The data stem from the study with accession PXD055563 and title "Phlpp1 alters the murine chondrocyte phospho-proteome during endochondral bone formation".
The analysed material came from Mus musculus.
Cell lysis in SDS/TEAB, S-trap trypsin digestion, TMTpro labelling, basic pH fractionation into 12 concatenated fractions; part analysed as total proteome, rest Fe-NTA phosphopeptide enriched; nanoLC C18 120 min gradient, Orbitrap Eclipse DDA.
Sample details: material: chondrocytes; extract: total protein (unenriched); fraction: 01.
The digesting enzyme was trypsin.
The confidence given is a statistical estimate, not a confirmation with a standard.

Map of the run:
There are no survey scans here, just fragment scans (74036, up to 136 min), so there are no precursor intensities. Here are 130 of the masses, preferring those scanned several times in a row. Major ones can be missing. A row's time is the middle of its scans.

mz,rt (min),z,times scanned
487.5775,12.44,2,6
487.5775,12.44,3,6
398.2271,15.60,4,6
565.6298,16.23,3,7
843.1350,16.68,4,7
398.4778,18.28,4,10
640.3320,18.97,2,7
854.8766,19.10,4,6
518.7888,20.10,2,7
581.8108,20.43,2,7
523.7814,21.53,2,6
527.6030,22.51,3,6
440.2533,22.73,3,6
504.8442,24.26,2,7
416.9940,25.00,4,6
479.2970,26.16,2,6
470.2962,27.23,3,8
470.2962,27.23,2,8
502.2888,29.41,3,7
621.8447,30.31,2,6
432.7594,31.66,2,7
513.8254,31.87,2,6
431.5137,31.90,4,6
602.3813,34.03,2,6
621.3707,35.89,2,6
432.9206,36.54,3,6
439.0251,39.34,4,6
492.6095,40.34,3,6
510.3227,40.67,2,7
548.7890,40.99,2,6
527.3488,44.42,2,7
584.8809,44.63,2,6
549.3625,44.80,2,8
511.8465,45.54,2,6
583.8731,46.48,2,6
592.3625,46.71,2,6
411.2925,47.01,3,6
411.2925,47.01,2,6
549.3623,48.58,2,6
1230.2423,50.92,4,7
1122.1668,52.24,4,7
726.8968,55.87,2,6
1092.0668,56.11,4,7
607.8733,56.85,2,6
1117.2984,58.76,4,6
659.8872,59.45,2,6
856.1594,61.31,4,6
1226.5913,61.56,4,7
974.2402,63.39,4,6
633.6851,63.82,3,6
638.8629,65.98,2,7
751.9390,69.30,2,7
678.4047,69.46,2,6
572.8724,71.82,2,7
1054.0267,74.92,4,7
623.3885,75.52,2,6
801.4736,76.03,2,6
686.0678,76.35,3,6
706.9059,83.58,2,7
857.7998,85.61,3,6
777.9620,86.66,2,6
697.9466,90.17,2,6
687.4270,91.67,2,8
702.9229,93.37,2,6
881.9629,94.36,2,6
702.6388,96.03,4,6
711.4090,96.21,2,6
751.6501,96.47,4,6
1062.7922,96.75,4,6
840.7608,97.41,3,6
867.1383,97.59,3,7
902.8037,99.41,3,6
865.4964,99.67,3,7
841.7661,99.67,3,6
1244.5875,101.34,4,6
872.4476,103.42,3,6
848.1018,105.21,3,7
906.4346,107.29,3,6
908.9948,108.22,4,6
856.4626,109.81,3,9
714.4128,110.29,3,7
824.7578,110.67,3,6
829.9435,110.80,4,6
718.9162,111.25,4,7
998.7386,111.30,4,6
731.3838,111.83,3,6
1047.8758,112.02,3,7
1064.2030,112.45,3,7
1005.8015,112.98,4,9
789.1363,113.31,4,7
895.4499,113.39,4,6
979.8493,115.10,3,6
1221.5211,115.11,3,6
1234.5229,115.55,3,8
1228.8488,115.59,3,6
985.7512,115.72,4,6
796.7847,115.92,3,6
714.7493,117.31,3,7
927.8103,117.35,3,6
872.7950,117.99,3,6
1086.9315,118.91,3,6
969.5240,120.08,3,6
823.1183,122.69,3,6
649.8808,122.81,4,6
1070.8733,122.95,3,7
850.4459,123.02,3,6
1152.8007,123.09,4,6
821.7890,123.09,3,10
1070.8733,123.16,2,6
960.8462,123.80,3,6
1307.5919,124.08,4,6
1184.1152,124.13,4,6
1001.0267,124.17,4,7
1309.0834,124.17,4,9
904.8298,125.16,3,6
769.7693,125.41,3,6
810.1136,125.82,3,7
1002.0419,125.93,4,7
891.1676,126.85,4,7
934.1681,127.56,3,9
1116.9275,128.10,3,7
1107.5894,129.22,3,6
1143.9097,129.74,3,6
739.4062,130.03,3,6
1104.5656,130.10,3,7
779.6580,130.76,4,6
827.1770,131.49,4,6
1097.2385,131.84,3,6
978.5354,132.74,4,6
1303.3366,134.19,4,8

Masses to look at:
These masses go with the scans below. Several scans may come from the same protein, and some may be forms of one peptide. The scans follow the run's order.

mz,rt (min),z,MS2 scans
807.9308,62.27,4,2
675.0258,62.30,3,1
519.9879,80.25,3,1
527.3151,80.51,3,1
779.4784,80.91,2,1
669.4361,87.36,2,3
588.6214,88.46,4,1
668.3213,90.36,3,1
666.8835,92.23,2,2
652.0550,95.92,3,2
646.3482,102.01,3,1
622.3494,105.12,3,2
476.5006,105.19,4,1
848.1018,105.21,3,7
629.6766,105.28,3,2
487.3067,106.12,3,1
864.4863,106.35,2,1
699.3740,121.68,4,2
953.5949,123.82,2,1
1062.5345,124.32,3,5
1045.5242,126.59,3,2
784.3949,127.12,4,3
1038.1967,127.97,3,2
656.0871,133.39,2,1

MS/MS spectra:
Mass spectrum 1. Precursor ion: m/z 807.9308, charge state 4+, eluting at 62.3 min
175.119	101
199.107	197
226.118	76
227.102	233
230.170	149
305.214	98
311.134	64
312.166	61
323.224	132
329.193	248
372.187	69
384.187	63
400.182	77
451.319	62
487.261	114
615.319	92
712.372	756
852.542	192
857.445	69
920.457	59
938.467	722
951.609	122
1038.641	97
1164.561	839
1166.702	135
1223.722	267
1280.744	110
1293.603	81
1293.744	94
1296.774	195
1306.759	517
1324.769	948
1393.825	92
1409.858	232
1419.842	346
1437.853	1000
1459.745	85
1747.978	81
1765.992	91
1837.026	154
Possible identities:
- [+304.2071]-K[+304.2071]DVSQGTLPSSGAVEPEPEPQGTPGR | 99%
Interpreted peaks:
y1: 175.119
int. TP: 199.107
int. PQ: 226.118
int. EP: 227.102
cleaved tag: 305.214
y3-NH3: 312.166
y3: 329.193
int. VSQG: 372.187
int. PQGT: 384.187
int. PSSGA: 400.182
y5: 487.261
y6: 615.319
y7: 712.372
b2: 852.542
y9-H2O: 920.457
y9: 938.467
b3: 951.609
b4: 1038.641
y11: 1164.561
b5: 1166.702
b6: 1223.722
y12: 1293.603
a7: 1296.774
b7-H2O: 1306.759
b7: 1324.769
a8: 1409.858
b8-H2O: 1419.842
b8: 1437.853
b12-H2O: 1747.978
b12: 1765.992
b13: 1837.026

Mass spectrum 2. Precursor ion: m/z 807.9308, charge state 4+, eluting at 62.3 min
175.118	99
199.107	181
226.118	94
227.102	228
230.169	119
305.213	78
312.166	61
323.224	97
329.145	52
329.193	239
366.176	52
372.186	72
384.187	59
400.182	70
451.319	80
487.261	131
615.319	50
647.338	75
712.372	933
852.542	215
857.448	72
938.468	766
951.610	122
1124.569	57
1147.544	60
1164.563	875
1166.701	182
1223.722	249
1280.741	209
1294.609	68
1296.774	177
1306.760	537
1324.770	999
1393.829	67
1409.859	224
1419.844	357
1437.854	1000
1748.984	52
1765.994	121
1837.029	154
Same precursor as scan 1 and at about the same time. Shared peaks include scan 1's b13, y1, y3, y5, y6, y7, y9 and y11.
Possible identities:
- [+304.2071]-K[+304.2071]DVSQGTLPSSGAVEPEPEPQGTPGR | 99%
Interpreted peaks:
y1: 175.118
int. TP: 199.107
int. PQ: 226.118
int. EP: 227.102
cleaved tag: 305.213
y3-NH3: 312.166
int. PSSG: 329.145
y3: 329.193
int. VSQG: 372.186
int. PQGT: 384.187
int. PSSGA: 400.182
y5: 487.261
y6: 615.319
y7: 712.372
b2: 852.542
y9: 938.468
b3: 951.610
y11-NH3: 1147.544
y11: 1164.563
b5: 1166.701
b6: 1223.722
a7: 1296.774
b7-H2O: 1306.760
b7: 1324.770
a8: 1409.859
b8-H2O: 1419.844
b8: 1437.854
b12: 1765.994
b13: 1837.029

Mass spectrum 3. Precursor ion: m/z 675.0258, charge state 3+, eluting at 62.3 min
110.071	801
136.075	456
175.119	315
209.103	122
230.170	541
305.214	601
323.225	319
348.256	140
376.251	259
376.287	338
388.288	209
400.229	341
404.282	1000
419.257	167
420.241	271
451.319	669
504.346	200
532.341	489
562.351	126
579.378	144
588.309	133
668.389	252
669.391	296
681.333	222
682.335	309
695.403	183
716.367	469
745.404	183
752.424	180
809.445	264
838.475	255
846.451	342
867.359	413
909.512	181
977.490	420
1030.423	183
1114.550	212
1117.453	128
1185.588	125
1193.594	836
Possible identities:
- [+304.2071]-VPEN[+0.9840]TMHAMQQK[+304.2071] | 95%
Interpreted peaks:
Imm-H: 110.071
cleaved tag: 305.214
a1: 376.287
b1: 404.282
y1: 451.319
y2-NH3: 562.351
y2: 579.378
b4: 745.404
y4: 838.475
b5: 846.451
y5: 909.512
b6: 977.490
b7: 1114.550
b8: 1185.588

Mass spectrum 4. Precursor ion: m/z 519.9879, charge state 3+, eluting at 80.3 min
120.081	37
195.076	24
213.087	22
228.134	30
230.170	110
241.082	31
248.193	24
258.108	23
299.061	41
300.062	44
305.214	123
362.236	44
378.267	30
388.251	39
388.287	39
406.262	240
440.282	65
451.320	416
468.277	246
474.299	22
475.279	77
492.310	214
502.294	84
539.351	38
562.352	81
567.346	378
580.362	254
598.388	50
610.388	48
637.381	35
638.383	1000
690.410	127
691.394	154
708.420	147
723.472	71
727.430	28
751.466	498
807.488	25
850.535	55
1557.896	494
Possible identities:
- [+304.2071]-YVALVQEK[+304.2071] | 85%
- [+304.2071]-YVAIVQEK[+304.2071] | 15%
Interpreted peaks (first sequence):
int. VQ: 228.134
int. QE: 258.108
cleaved tag: 305.214
a1: 440.282
y1: 451.320
b1: 468.277
a2: 539.351
y2-H2O: 562.352
b2: 567.346
y2: 580.362
a3: 610.388
b3: 638.383
y3-H2O: 690.410
y3-NH3: 691.394
y3: 708.420
a4: 723.472
b4: 751.466
y4: 807.488
b5: 850.535

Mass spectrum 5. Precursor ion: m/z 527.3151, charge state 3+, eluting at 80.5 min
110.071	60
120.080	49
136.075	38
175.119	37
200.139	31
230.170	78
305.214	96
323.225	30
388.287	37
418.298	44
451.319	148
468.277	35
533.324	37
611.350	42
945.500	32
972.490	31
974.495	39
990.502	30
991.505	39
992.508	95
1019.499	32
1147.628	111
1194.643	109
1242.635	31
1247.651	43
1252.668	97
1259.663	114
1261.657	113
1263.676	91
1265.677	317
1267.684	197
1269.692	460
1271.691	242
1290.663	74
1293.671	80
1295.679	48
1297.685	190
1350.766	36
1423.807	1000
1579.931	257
Possible identities: no reliable match

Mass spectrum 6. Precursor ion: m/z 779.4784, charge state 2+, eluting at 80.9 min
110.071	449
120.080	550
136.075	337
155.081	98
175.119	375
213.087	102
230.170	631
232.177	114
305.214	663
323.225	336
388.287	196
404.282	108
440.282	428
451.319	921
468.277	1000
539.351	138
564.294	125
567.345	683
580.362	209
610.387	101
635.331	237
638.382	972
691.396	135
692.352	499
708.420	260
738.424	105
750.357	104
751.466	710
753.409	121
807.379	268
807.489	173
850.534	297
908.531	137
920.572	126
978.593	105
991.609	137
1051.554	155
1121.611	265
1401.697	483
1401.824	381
Same neutral mass as scan 4, in a different charge state. Recurring here: scan 4's b2, b3, b4, b5, y1, y2, y3 and y4.
Possible identities:
- [+304.2071]-YVALVQEK[+304.2071] | 85%
- [+304.2071]-YVAIVQEK[+304.2071] | 15%
Interpreted peaks (first sequence):
Imm-Y: 136.075
cleaved tag: 305.214
a1: 440.282
y1: 451.319
b1: 468.277
a2: 539.351
b2: 567.345
y2: 580.362
a3: 610.387
b3: 638.382
y3-NH3: 691.396
y3: 708.420
b4: 751.466
y4: 807.489
b5: 850.534
y5: 920.572
b6: 978.593
y6: 991.609

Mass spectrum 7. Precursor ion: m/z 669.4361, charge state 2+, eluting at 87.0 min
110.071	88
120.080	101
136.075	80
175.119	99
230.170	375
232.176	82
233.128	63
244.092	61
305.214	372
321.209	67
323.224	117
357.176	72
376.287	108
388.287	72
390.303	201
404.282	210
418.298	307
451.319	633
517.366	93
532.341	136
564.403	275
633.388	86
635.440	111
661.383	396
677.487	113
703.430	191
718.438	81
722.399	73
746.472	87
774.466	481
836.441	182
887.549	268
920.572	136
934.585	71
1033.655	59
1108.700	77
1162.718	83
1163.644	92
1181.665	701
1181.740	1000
Possible identities:
- [+304.2071]-VLADALK[+304.2071] | 90%
Interpreted peaks:
cleaved tag: 305.214
a1: 376.287
b1: 404.282
y1: 451.319
b2: 517.366
y2: 564.403
y3: 635.440
b4: 703.430
a5: 746.472
b5: 774.466
b6: 887.549
y6: 934.585

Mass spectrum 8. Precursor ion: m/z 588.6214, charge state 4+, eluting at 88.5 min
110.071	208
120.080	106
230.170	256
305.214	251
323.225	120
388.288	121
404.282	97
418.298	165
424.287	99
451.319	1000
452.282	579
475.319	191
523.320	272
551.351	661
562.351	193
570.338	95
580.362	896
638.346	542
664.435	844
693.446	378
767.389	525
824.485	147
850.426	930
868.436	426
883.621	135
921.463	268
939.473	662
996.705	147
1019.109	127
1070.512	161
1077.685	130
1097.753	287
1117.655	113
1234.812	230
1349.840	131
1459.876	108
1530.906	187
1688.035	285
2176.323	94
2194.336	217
Possible identities:
- [+304.2071]-FVLPLQDHTIK[+304.2071]K[+304.2071] | 99%
Interpreted peaks:
Imm-H: 110.071
Imm-F: 120.080
cleaved tag: 305.214
a1: 424.287
y1: 451.319
b1: 452.282
b2: 551.351
b3: 664.435
y2: 883.621
y3: 996.705
y4: 1097.753
b7: 1117.655
y5: 1234.812
y6: 1349.840
y7-H2O: 1459.876
y9: 1688.035
Further peaks fit a co-eluting peptide: [+304.2071]-FADETAMLEK[+304.2071] [z=3] - b2 523.320, y2 580.362, b3 638.346, y3 693.446, b4 767.389, y4 824.485, b5 868.436, b6 939.473, b7 1070.512

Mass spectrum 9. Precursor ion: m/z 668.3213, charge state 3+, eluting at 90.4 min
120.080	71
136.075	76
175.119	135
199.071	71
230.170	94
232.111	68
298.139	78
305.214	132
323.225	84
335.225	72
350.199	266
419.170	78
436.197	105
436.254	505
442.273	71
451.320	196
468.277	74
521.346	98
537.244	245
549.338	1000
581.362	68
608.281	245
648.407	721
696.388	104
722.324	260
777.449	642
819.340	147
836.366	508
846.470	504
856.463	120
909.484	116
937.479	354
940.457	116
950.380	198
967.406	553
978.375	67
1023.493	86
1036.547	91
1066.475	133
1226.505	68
Possible identities:
- [+304.2071]-MIVEC[+57.0215]VMNNATC[+57.0215]TR | 99%
Interpreted peaks:
y1: 175.119
cleaved tag: 305.214
y3-NH3: 419.170
y3: 436.197
b1: 436.254
a2: 521.346
y4: 537.244
b2: 549.338
y5: 608.281
b3: 648.407
y6: 722.324
b4: 777.449
y7-NH3: 819.340
y7: 836.366
a5: 909.484
b5: 937.479
y8-NH3: 950.380
y8: 967.406
b6: 1036.547
y9: 1066.475
y10: 1226.505

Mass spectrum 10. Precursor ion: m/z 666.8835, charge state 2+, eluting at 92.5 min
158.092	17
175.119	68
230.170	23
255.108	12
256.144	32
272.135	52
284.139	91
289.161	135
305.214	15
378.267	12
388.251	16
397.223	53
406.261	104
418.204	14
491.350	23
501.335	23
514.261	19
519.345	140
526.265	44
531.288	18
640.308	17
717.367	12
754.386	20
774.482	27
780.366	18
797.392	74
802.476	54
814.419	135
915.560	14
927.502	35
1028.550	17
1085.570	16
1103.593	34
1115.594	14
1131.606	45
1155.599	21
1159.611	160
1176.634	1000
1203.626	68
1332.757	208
Possible identities:
- [+304.2071]-TIPWLENR | 99%
Interpreted peaks:
y1-NH3: 158.092
y1: 175.119
y2-NH3: 272.135
y2: 289.161
cleaved tag: 305.214
a1: 378.267
int. IPW: 397.223
b1: 406.261
y3: 418.204
a2: 491.350
b2-H2O: 501.335
y4-NH3: 514.261
b2: 519.345
int. PWLE: 526.265
y4: 531.288
int. PWLEN: 640.308
y5: 717.367
a4: 774.482
y6-NH3: 797.392
b4: 802.476
y6: 814.419
b5: 915.560
y7: 927.502
precursor: 1332.757

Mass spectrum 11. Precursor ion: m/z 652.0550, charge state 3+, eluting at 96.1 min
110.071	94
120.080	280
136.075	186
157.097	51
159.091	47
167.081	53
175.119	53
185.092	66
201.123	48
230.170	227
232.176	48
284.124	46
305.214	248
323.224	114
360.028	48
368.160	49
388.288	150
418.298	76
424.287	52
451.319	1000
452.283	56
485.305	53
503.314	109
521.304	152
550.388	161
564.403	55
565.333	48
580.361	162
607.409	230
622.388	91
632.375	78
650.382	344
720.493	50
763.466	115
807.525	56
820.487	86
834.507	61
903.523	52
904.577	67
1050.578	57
Possible identities:
- [+304.2071]-PTFIGTEPSLGVK[+304.2071] | 99%
Interpreted peaks:
Imm-F: 120.080
int. GV: 157.097
int. PS-H2O: 167.081
int. PS: 185.092
int. SL: 201.123
cleaved tag: 305.214
y1: 451.319
b2-H2O: 485.305
b2: 503.314
y2: 550.388
y3: 607.409
a3: 622.388
b3-H2O: 632.375
b3: 650.382
y4: 720.493
b4: 763.466
y5: 807.525
b5: 820.487
b6-H2O: 903.523
y6: 904.577
b7: 1050.578

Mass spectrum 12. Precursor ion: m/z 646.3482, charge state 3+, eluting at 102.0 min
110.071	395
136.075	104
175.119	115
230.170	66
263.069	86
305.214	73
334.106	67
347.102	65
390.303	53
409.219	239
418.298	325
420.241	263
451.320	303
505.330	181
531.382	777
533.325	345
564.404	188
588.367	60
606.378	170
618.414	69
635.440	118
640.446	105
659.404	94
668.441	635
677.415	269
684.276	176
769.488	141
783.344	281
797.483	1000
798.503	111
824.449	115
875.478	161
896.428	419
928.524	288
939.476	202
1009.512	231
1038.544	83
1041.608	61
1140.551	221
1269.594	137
Possible identities:
- [+304.2071]-LLHEMILVC[+57.0215]DAYR | 99%
Interpreted peaks:
Imm-H: 110.071
Imm-Y: 136.075
y1: 175.119
cleaved tag: 305.214
int. C[+57.0215]DA: 347.102
a1: 390.303
y3: 409.219
b1: 418.298
b2: 531.382
a3: 640.446
b3: 668.441
y5: 684.276
a4: 769.488
y6: 783.344
b4: 797.483
y7: 896.428
b5: 928.524
y8: 1009.512
b6: 1041.608
y9: 1140.551
y10: 1269.594
Further peaks fit a co-eluting peptide: [+304.2071]-TVTAM[+15.9949]DVVYALK[+304.2071] [z=3] - y1 451.320, b2 505.330, y2 564.404, b3 606.378, y3 635.440, b4 677.415, y4 798.503, b5 824.449, b6 939.476, b7 1038.544

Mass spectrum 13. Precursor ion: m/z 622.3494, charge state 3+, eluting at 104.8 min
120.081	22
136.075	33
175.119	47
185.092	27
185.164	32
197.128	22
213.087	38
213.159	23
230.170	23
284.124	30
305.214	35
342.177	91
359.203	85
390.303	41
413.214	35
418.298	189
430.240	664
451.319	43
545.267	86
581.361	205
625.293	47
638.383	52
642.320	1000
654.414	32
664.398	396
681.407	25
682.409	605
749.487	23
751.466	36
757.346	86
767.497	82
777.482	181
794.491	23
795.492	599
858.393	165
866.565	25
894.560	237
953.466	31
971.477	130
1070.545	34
Possible identities:
- [+304.2071]-LYTLVLTDPDAPSR | 99%
Interpreted peaks:
Imm-Y: 136.075
y1: 175.119
int. PS: 185.092
int. LV-CO: 185.164
int. DP: 213.087
int. LV: 213.159
int. PDA: 284.124
cleaved tag: 305.214
y3-NH3: 342.177
y3: 359.203
a1: 390.303
y4-NH3: 413.214
b1: 418.298
y4: 430.240
y5: 545.267
b2: 581.361
y6-NH3: 625.293
y6: 642.320
a3: 654.414
b3-H2O: 664.398
b3: 682.409
y7: 757.346
a4: 767.497
b4-H2O: 777.482
b4: 795.492
y8: 858.393
a5: 866.565
b5: 894.560
y9-H2O: 953.466
y9: 971.477
y10: 1070.545

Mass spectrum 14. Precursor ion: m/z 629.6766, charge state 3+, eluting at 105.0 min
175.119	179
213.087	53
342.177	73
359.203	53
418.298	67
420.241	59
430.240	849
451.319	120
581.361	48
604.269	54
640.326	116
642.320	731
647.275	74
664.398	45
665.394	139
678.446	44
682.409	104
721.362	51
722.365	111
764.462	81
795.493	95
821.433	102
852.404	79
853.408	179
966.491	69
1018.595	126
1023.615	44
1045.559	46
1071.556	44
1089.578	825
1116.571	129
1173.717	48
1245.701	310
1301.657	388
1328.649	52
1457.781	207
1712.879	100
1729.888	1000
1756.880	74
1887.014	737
Relative to scan 13, this peptide measures about 21.98 Da heavier. Shared peaks include that scan's b1, b2, b3, b4, y1, y3, y4 and y6.
Possible identities:
- [+304.2071]-LYTLVLTDPDAPSR with a sodium ion in place of a proton (+21.982 Da) (unlocalised) | 90%
Interpreted peaks:
y1: 175.119
y3-NH3: 342.177
y3: 359.203
b1: 418.298
y4: 430.240
b2: 581.361
y6: 642.320
b3-H2O: 664.398
b3: 682.409
b4: 795.493
b8: 1245.701
b10: 1457.781
precursor: 1887.014

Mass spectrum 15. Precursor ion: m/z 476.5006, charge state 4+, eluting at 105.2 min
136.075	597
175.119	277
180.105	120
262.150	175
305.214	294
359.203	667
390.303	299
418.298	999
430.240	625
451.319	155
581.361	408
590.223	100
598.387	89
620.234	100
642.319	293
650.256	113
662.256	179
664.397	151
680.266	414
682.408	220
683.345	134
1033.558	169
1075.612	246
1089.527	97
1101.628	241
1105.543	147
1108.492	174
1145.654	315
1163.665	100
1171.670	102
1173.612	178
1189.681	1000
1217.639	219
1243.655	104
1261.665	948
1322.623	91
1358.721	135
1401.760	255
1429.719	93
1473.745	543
Against scan 13, this peptide measures about 37.95 Da heavier. The peaks in common include scan 13's b1, b2, b3, y1, y3, y4 and y6. Shifted by that mass: that scan's y10 to 1108.492.
Possible identities:
- [+304.2071]-LYTLVLTDPDAPSR, carrying a calcium ion in place of two protons (+37.947 Da) at an undetermined site | 90%
Interpreted peaks:
Imm-Y: 136.075
y1: 175.119
y3^2: 180.105
y2: 262.150
cleaved tag: 305.214
y3: 359.203
a1: 390.303
b1: 418.298
y4: 430.240
b2: 581.361
y6: 642.319
b3-H2O: 664.397
b3: 682.408
y10: 1108.492
b8-H2O: 1243.655
b8: 1261.665
y12: 1322.623
b9: 1358.721
b10: 1473.745

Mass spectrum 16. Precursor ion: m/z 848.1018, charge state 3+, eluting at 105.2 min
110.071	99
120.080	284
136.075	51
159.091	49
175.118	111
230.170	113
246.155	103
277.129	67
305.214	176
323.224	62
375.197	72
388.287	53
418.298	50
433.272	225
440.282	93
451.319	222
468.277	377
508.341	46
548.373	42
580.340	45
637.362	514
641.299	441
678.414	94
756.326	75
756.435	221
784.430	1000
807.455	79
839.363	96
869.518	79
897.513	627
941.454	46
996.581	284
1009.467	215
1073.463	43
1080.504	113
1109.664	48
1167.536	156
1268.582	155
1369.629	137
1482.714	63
Possible identities:
- [+304.2071]-QFGFIVLTTSAGIM[+15.9949]DHEEAR | 99%
Interpreted peaks:
Imm-H: 110.071
Imm-F: 120.080
y1: 175.118
y2: 246.155
cleaved tag: 305.214
y3: 375.197
b1: 433.272
b2: 580.340
b3: 637.362
y5: 641.299
y6: 756.326
a4: 756.435
b4: 784.430
y7-CH4SO: 839.363
a5: 869.518
b5: 897.513
b6: 996.581
y9-CH4SO: 1009.467
y9: 1073.463
y10-CH4SO: 1080.504
b7: 1109.664
y11-CH4SO: 1167.536
y12-CH4SO: 1268.582
y13-CH4SO: 1369.629
y14-CH4SO: 1482.714

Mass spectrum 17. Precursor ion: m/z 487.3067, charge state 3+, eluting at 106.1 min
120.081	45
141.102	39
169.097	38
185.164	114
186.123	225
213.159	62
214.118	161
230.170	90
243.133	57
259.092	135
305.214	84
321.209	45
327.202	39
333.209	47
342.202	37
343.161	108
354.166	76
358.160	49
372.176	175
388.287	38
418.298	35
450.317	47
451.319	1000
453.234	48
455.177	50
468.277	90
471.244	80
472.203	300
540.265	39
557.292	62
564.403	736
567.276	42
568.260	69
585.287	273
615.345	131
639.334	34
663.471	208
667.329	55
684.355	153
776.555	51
Possible identities:
- NVEELVIVLK[+304.2071] | 99%
Interpreted peaks:
int. LV-CO: 185.164
a2: 186.123
int. LV: 213.159
b2: 214.118
int. EL: 243.133
int. EE: 259.092
cleaved tag: 305.214
int. ELV: 342.202
b3: 343.161
int. EEL-H2O: 354.166
int. VEE: 358.160
int. EEL: 372.176
y1: 451.319
b4-NH3: 455.177
int. VEEL: 471.244
b4: 472.203
a5: 557.292
y2: 564.403
b5-H2O: 567.276
b5-NH3: 568.260
b5: 585.287
y3: 663.471
b6-NH3: 667.329
b6: 684.355
y4: 776.555

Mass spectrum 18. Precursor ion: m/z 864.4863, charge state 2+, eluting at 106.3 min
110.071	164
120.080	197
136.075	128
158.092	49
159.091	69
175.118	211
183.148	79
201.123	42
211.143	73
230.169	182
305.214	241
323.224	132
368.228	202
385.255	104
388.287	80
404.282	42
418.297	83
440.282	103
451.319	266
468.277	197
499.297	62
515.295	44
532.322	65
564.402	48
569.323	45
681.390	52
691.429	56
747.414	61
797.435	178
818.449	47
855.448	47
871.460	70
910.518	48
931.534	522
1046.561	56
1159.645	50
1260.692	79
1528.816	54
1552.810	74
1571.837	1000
Possible identities:
- [+304.2071]-YTLDLAGGTFPLR | 99%
Interpreted peaks:
Imm-F: 120.080
Imm-Y: 136.075
y1-NH3: 158.092
y1: 175.118
int. PL-CO: 183.148
int. PL: 211.143
cleaved tag: 305.214
y3-NH3: 368.228
y3: 385.255
a1: 440.282
b1: 468.277
y4-NH3: 515.295
y4: 532.322
b2: 569.323
y7: 747.414
b4: 797.435
y8: 818.449
b5: 910.518
y9: 931.534
y10: 1046.561
y11: 1159.645
y12: 1260.692

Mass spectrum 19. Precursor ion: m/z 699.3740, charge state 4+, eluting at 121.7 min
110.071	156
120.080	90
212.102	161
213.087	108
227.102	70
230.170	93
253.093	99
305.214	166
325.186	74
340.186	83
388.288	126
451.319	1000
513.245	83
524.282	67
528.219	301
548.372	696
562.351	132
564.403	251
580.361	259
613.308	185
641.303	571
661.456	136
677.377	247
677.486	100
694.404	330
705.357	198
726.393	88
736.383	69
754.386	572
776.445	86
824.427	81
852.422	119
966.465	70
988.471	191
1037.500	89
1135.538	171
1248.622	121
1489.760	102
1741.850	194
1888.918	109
Possible identities:
- NFEHLIPDAPELIHDFLVNEK[+304.2071] | 99%
Interpreted peaks:
Imm-H: 110.071
Imm-F: 120.080
int. PD: 213.087
int. PE: 227.102
int. HD: 253.093
cleaved tag: 305.214
int. PEL: 340.186
y1: 451.319
int. IHDF: 513.245
b4: 528.219
y2-H2O: 562.351
y2: 580.361
a5: 613.308
b5: 641.303
y3-NH3: 677.377
y3: 694.404
int. PELIHD: 705.357
a6: 726.393
b6: 754.386
y4-NH3: 776.445
b8: 966.465
b9: 1037.500
b13: 1489.760
b15: 1741.850
b16: 1888.918

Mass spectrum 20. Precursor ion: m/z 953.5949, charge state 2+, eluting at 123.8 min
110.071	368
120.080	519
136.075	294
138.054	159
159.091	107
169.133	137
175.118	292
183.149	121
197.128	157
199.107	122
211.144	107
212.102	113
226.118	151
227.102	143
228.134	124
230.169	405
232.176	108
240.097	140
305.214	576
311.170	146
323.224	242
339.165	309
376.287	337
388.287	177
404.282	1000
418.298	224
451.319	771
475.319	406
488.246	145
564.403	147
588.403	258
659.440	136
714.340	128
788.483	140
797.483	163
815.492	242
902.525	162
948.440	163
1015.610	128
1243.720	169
Possible identities:
- [+304.2071]-VAIAENLLDVIK[+304.2071] | 99%
Interpreted peaks:
cleaved tag: 305.214
a1: 376.287
b1: 404.282
y1: 451.319
b2: 475.319
y2: 564.403
b3: 588.403
b4: 659.440
b5: 788.483
b6: 902.525
b7: 1015.610
b9: 1243.720

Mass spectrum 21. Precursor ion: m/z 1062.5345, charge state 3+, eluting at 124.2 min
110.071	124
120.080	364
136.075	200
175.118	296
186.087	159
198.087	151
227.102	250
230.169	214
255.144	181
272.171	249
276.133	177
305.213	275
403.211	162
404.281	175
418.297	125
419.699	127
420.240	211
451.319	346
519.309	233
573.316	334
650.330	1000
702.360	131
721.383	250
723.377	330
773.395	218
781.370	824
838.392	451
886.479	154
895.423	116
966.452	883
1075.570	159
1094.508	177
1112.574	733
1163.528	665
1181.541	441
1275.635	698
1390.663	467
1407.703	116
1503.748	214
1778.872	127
Possible identities:
- [+304.2071]-DTEMGQQSLLFQIDYPEIAEGIMPR | 99%
Interpreted peaks:
Imm-F: 120.080
Imm-Y: 136.075
y1: 175.118
int. GQ: 186.087
int. PE: 227.102
y2-NH3: 255.144
y2: 272.171
int. FQ: 276.133
cleaved tag: 305.213
y3: 403.211
b1: 420.240
y5: 573.316
b3: 650.330
y6: 702.360
y7: 773.395
b4: 781.370
b5: 838.392
y8: 886.479
b6: 966.452
b7: 1094.508
y10: 1112.574
b8-H2O: 1163.528
b8: 1181.541
y11: 1275.635
y12: 1390.663
b10: 1407.703
y13: 1503.748
y15: 1778.872

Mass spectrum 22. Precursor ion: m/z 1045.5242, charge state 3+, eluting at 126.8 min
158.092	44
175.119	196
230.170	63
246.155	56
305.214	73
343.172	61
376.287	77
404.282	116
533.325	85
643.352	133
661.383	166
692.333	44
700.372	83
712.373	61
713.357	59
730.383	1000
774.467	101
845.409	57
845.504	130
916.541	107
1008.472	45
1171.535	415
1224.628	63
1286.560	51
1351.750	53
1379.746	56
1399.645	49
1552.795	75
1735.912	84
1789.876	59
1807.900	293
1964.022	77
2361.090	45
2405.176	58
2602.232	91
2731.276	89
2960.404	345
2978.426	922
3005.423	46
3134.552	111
Possible identities:
- [+304.2071]-VEQIAAIAQELNELDYYDSPSVNAR with a sodium ion in place of a proton (+21.982 Da) (unlocalised) | 90%
Interpreted peaks:
y1-NH3: 158.092
y1: 175.119
y2: 246.155
cleaved tag: 305.214
y3-NH3: 343.172
a1: 376.287
b1: 404.282
b2: 533.325
y6: 643.352
b3: 661.383
y7-H2O: 712.373
y7-NH3: 713.357
y7: 730.383
b4: 774.467
y8: 845.409
b5: 845.504
b6: 916.541
y9: 1008.472
y10: 1171.535
y11: 1286.560
a10: 1351.750
b10: 1379.746
y12: 1399.645
b13: 1735.912
b15: 1964.022
y21: 2361.090
b18: 2405.176
y23: 2602.232
y24: 2731.276
precursor: 3134.552

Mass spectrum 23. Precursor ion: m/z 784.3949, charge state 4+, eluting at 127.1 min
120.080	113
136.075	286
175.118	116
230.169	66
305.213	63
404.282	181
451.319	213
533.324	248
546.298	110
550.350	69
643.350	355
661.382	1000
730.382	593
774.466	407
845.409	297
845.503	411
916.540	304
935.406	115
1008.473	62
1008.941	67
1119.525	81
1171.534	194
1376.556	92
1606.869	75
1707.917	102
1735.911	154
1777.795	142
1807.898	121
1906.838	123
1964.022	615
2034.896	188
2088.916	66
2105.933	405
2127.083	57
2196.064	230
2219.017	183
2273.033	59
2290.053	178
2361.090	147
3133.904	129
Same neutral mass as scan 22, at another charge and at about the same time. The peaks in common include scan 22's b15, y1, y6, y7, y8, y9, y10 and y21.
Possible identities:
- [+304.2071]-VEQIAAIAQELNELDYYDSPSVNAR with a sodium ion in place of a proton (+21.982 Da) (unlocalised) | 90%
Interpreted peaks:
Imm-Y: 136.075
y1: 175.118
cleaved tag: 305.213
b1: 404.282
b2: 533.324
y5: 546.298
y6: 643.350
b3: 661.382
y7: 730.382
b4: 774.466
y8: 845.409
b5: 845.503
b6: 916.540
y9: 1008.473
y17-H2O^2: 1008.941
y10: 1171.534
b12: 1606.869
a13: 1707.917
b13: 1735.911
y16: 1906.838
b15: 1964.022
y17: 2034.896
y18-NH3: 2088.916
y18: 2105.933
b16: 2127.083
y19: 2219.017
y20-NH3: 2273.033
y20: 2290.053
y21: 2361.090

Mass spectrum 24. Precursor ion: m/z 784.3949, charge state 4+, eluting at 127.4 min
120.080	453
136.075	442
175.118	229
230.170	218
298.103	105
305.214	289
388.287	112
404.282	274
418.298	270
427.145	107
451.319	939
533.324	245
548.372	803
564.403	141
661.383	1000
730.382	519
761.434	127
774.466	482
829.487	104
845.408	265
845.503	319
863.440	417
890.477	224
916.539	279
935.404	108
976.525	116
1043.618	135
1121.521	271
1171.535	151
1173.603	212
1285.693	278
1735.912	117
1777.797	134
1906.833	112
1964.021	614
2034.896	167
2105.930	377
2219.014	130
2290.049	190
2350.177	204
Same precursor as scan 23 and at about the same time. A modification may sit on another residue here, which would move the fragments between the two sites. Shared peaks include scan 23's y7, y8, y10, y16, y17, y18, y19 and y20.
Possible identities:
- [+304.2071]-VEQIAAIAQELNELDYYDSPSVNAR with a sodium ion in place of a proton (+21.982 Da); the site is not settled | 90%
Interpreted peaks:
Imm-Y: 136.075
y1: 175.118
cleaved tag: 305.214
b1: 404.282
b2: 533.324
b3: 661.383
y7: 730.382
b4: 774.466
y8: 845.408
b5: 845.503
b6: 916.539
y10: 1171.535
b13: 1735.912
y15: 1777.797
y16: 1906.833
b15: 1964.021
y17: 2034.896
y18: 2105.930
y19: 2219.014
y20: 2290.049

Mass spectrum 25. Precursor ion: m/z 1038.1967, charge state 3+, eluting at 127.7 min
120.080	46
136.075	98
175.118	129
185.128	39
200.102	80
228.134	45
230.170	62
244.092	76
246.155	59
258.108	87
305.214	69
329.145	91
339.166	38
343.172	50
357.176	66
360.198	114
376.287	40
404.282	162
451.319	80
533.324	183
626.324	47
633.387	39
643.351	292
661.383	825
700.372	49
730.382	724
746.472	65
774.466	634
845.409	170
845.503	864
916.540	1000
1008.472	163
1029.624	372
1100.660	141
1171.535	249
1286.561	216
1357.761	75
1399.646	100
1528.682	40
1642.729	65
Compared with scan 23, the neutral mass is about 21.98 Da lighter. Recurring here: scan 23's b5, b6, y1, y6, y7, y8, y9 and y10.
Possible identities:
- [+304.2071]-VEQIAAIAQELNELDYYDSPSVNAR | 99%
Interpreted peaks:
Imm-Y: 136.075
y1: 175.118
int. IA: 185.128
int. AQ: 200.102
int. LN: 228.134
int. NE: 244.092
y2: 246.155
int. EQ: 258.108
cleaved tag: 305.214
int. AQE: 329.145
int. ELN-H2O: 339.166
y3-NH3: 343.172
int. ELN: 357.176
y3: 360.198
a1: 376.287
b1: 404.282
b2: 533.324
y6-NH3: 626.324
a3: 633.387
y6: 643.351
b3: 661.383
y7: 730.382
a4: 746.472
b4: 774.466
y8: 845.409
b5: 845.503
b6: 916.540
y9: 1008.472
b7: 1029.624
b8: 1100.660
y10: 1171.535
y11: 1286.561
b10: 1357.761
y12: 1399.646
y13: 1528.682
y14: 1642.729

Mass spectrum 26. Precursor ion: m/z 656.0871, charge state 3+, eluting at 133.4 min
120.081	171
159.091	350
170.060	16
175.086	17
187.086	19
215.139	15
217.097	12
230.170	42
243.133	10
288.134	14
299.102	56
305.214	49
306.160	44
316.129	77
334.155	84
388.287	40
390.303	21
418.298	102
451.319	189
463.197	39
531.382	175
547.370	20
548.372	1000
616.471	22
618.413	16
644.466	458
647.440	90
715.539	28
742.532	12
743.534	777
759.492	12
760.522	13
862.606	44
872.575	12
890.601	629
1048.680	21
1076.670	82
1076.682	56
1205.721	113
Possible identities:
- [+304.2071]-LLLVFWEIVPK[+304.2071] picked at isotope +1 | 99%
Interpreted peaks:
Imm-F: 120.081
Imm-W: 159.091
int. EI-CO: 215.139
int. EI: 243.133
int. WE-CO: 288.134
cleaved tag: 305.214
int. FW-CO: 306.160
int. WE: 316.129
int. FW: 334.155
a1: 390.303
b1: 418.298
y1: 451.319
int. FWE: 463.197
b2: 531.382
y2: 548.372
a3: 616.471
b3: 644.466
y3: 647.440
a4: 715.539
b4: 743.534
y4: 760.522
a5: 862.606
b5: 890.601
a6: 1048.680
b6: 1076.682
b7: 1205.721

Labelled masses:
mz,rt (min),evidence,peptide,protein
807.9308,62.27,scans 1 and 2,[+304.2071]-K[+304.2071]DVSQGTLPSSGAVEPEPEPQGTPGR,Ahctf1
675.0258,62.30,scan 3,[+304.2071]-VPEN[+0.9840]TMHAMQQK[+304.2071],Actn1
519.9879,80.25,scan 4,[+304.2071]-YVALVQEK[+304.2071],Copb1 (or a close relative)
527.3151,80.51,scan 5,no label,-
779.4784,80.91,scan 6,[+304.2071]-YVALVQEK[+304.2071],Copb1 (or a close relative)
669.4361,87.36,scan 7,[+304.2071]-VLADALK[+304.2071],Rps15a (or a close relative)
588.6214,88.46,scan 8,[+304.2071]-FVLPLQDHTIK[+304.2071]K[+304.2071],Copb1
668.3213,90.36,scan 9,[+304.2071]-MIVEC[+57.0215]VMNNATC[+57.0215]TR,Fabp5
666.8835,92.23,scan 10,[+304.2071]-TIPWLENR,Actn1 (or a close relative)
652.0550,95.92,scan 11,[+304.2071]-PTFIGTEPSLGVK[+304.2071],Bcat1
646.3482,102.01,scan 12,[+304.2071]-LLHEMILVC[+57.0215]DAYR,Copb1
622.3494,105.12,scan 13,[+304.2071]-LYTLVLTDPDAPSR,Pebp1
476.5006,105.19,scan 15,[+304.2071]-LYTLVLTDPDAPSR + a calcium ion in place of two protons (+37.947 Da) (site open),Pebp1
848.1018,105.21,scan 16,[+304.2071]-QFGFIVLTTSAGIM[+15.9949]DHEEAR,Rps15a
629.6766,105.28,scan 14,[+304.2071]-LYTLVLTDPDAPSR with a sodium ion in place of a proton (+21.982 Da); the site is not settled,Pebp1
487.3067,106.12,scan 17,NVEELVIVLK[+304.2071],Copb1
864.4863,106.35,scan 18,[+304.2071]-YTLDLAGGTFPLR,Ahctf1
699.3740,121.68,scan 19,NFEHLIPDAPELIHDFLVNEK[+304.2071],Copb1
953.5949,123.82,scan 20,[+304.2071]-VAIAENLLDVIK[+304.2071],Ahctf1
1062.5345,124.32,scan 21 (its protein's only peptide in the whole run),[+304.2071]-DTEMGQQSLLFQIDYPEIAEGIMPR,Sf3a2 (rests on one peptide)
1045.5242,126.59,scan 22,[+304.2071]-VEQIAAIAQELNELDYYDSPSVNAR with a sodium ion in place of a proton (+21.982 Da); the site is not settled,Actn1
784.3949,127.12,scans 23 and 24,[+304.2071]-VEQIAAIAQELNELDYYDSPSVNAR with a sodium ion in place of a proton (+21.982 Da) (unlocalised),Actn1
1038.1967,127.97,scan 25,[+304.2071]-VEQIAAIAQELNELDYYDSPSVNAR,Actn1
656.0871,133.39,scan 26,[+304.2071]-LLLVFWEIVPK[+304.2071] picked at isotope +1,Copb1

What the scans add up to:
- Scans 1, 2, 18 and 20: 3 peptides of Protein ELYS (Ahctf1, Q8CJF7). These scans cover residues 331-343, 1662-1673 and 1802-1827 of its 2243 residues.
- Scans 3, 10, 22, 23, 24 and 25: 3 peptides of Alpha-actinin-1 (Actn1, Q7TPR4). These scans cover residues 293-312 and 451-475 of its 892 residues. 1 of the peptides could also come from a close relative.
- Scans 4, 6, 8, 12, 17, 19 and 26: 6 peptides of Coatomer subunit beta (Copb1, Q9JIF7). These scans cover residues 65-87, 94-106, 165-185, 352-361 and 568-575 of its 953 residues. 1 of the peptides could also come from a close relative.
- Scans 7 and 16: 2 peptides of Small ribosomal subunit protein uS8 (Rps15a, P62245). These scans cover residues 6-12 and 98-117 of its 130 residues. 1 of the peptides could also come from a close relative.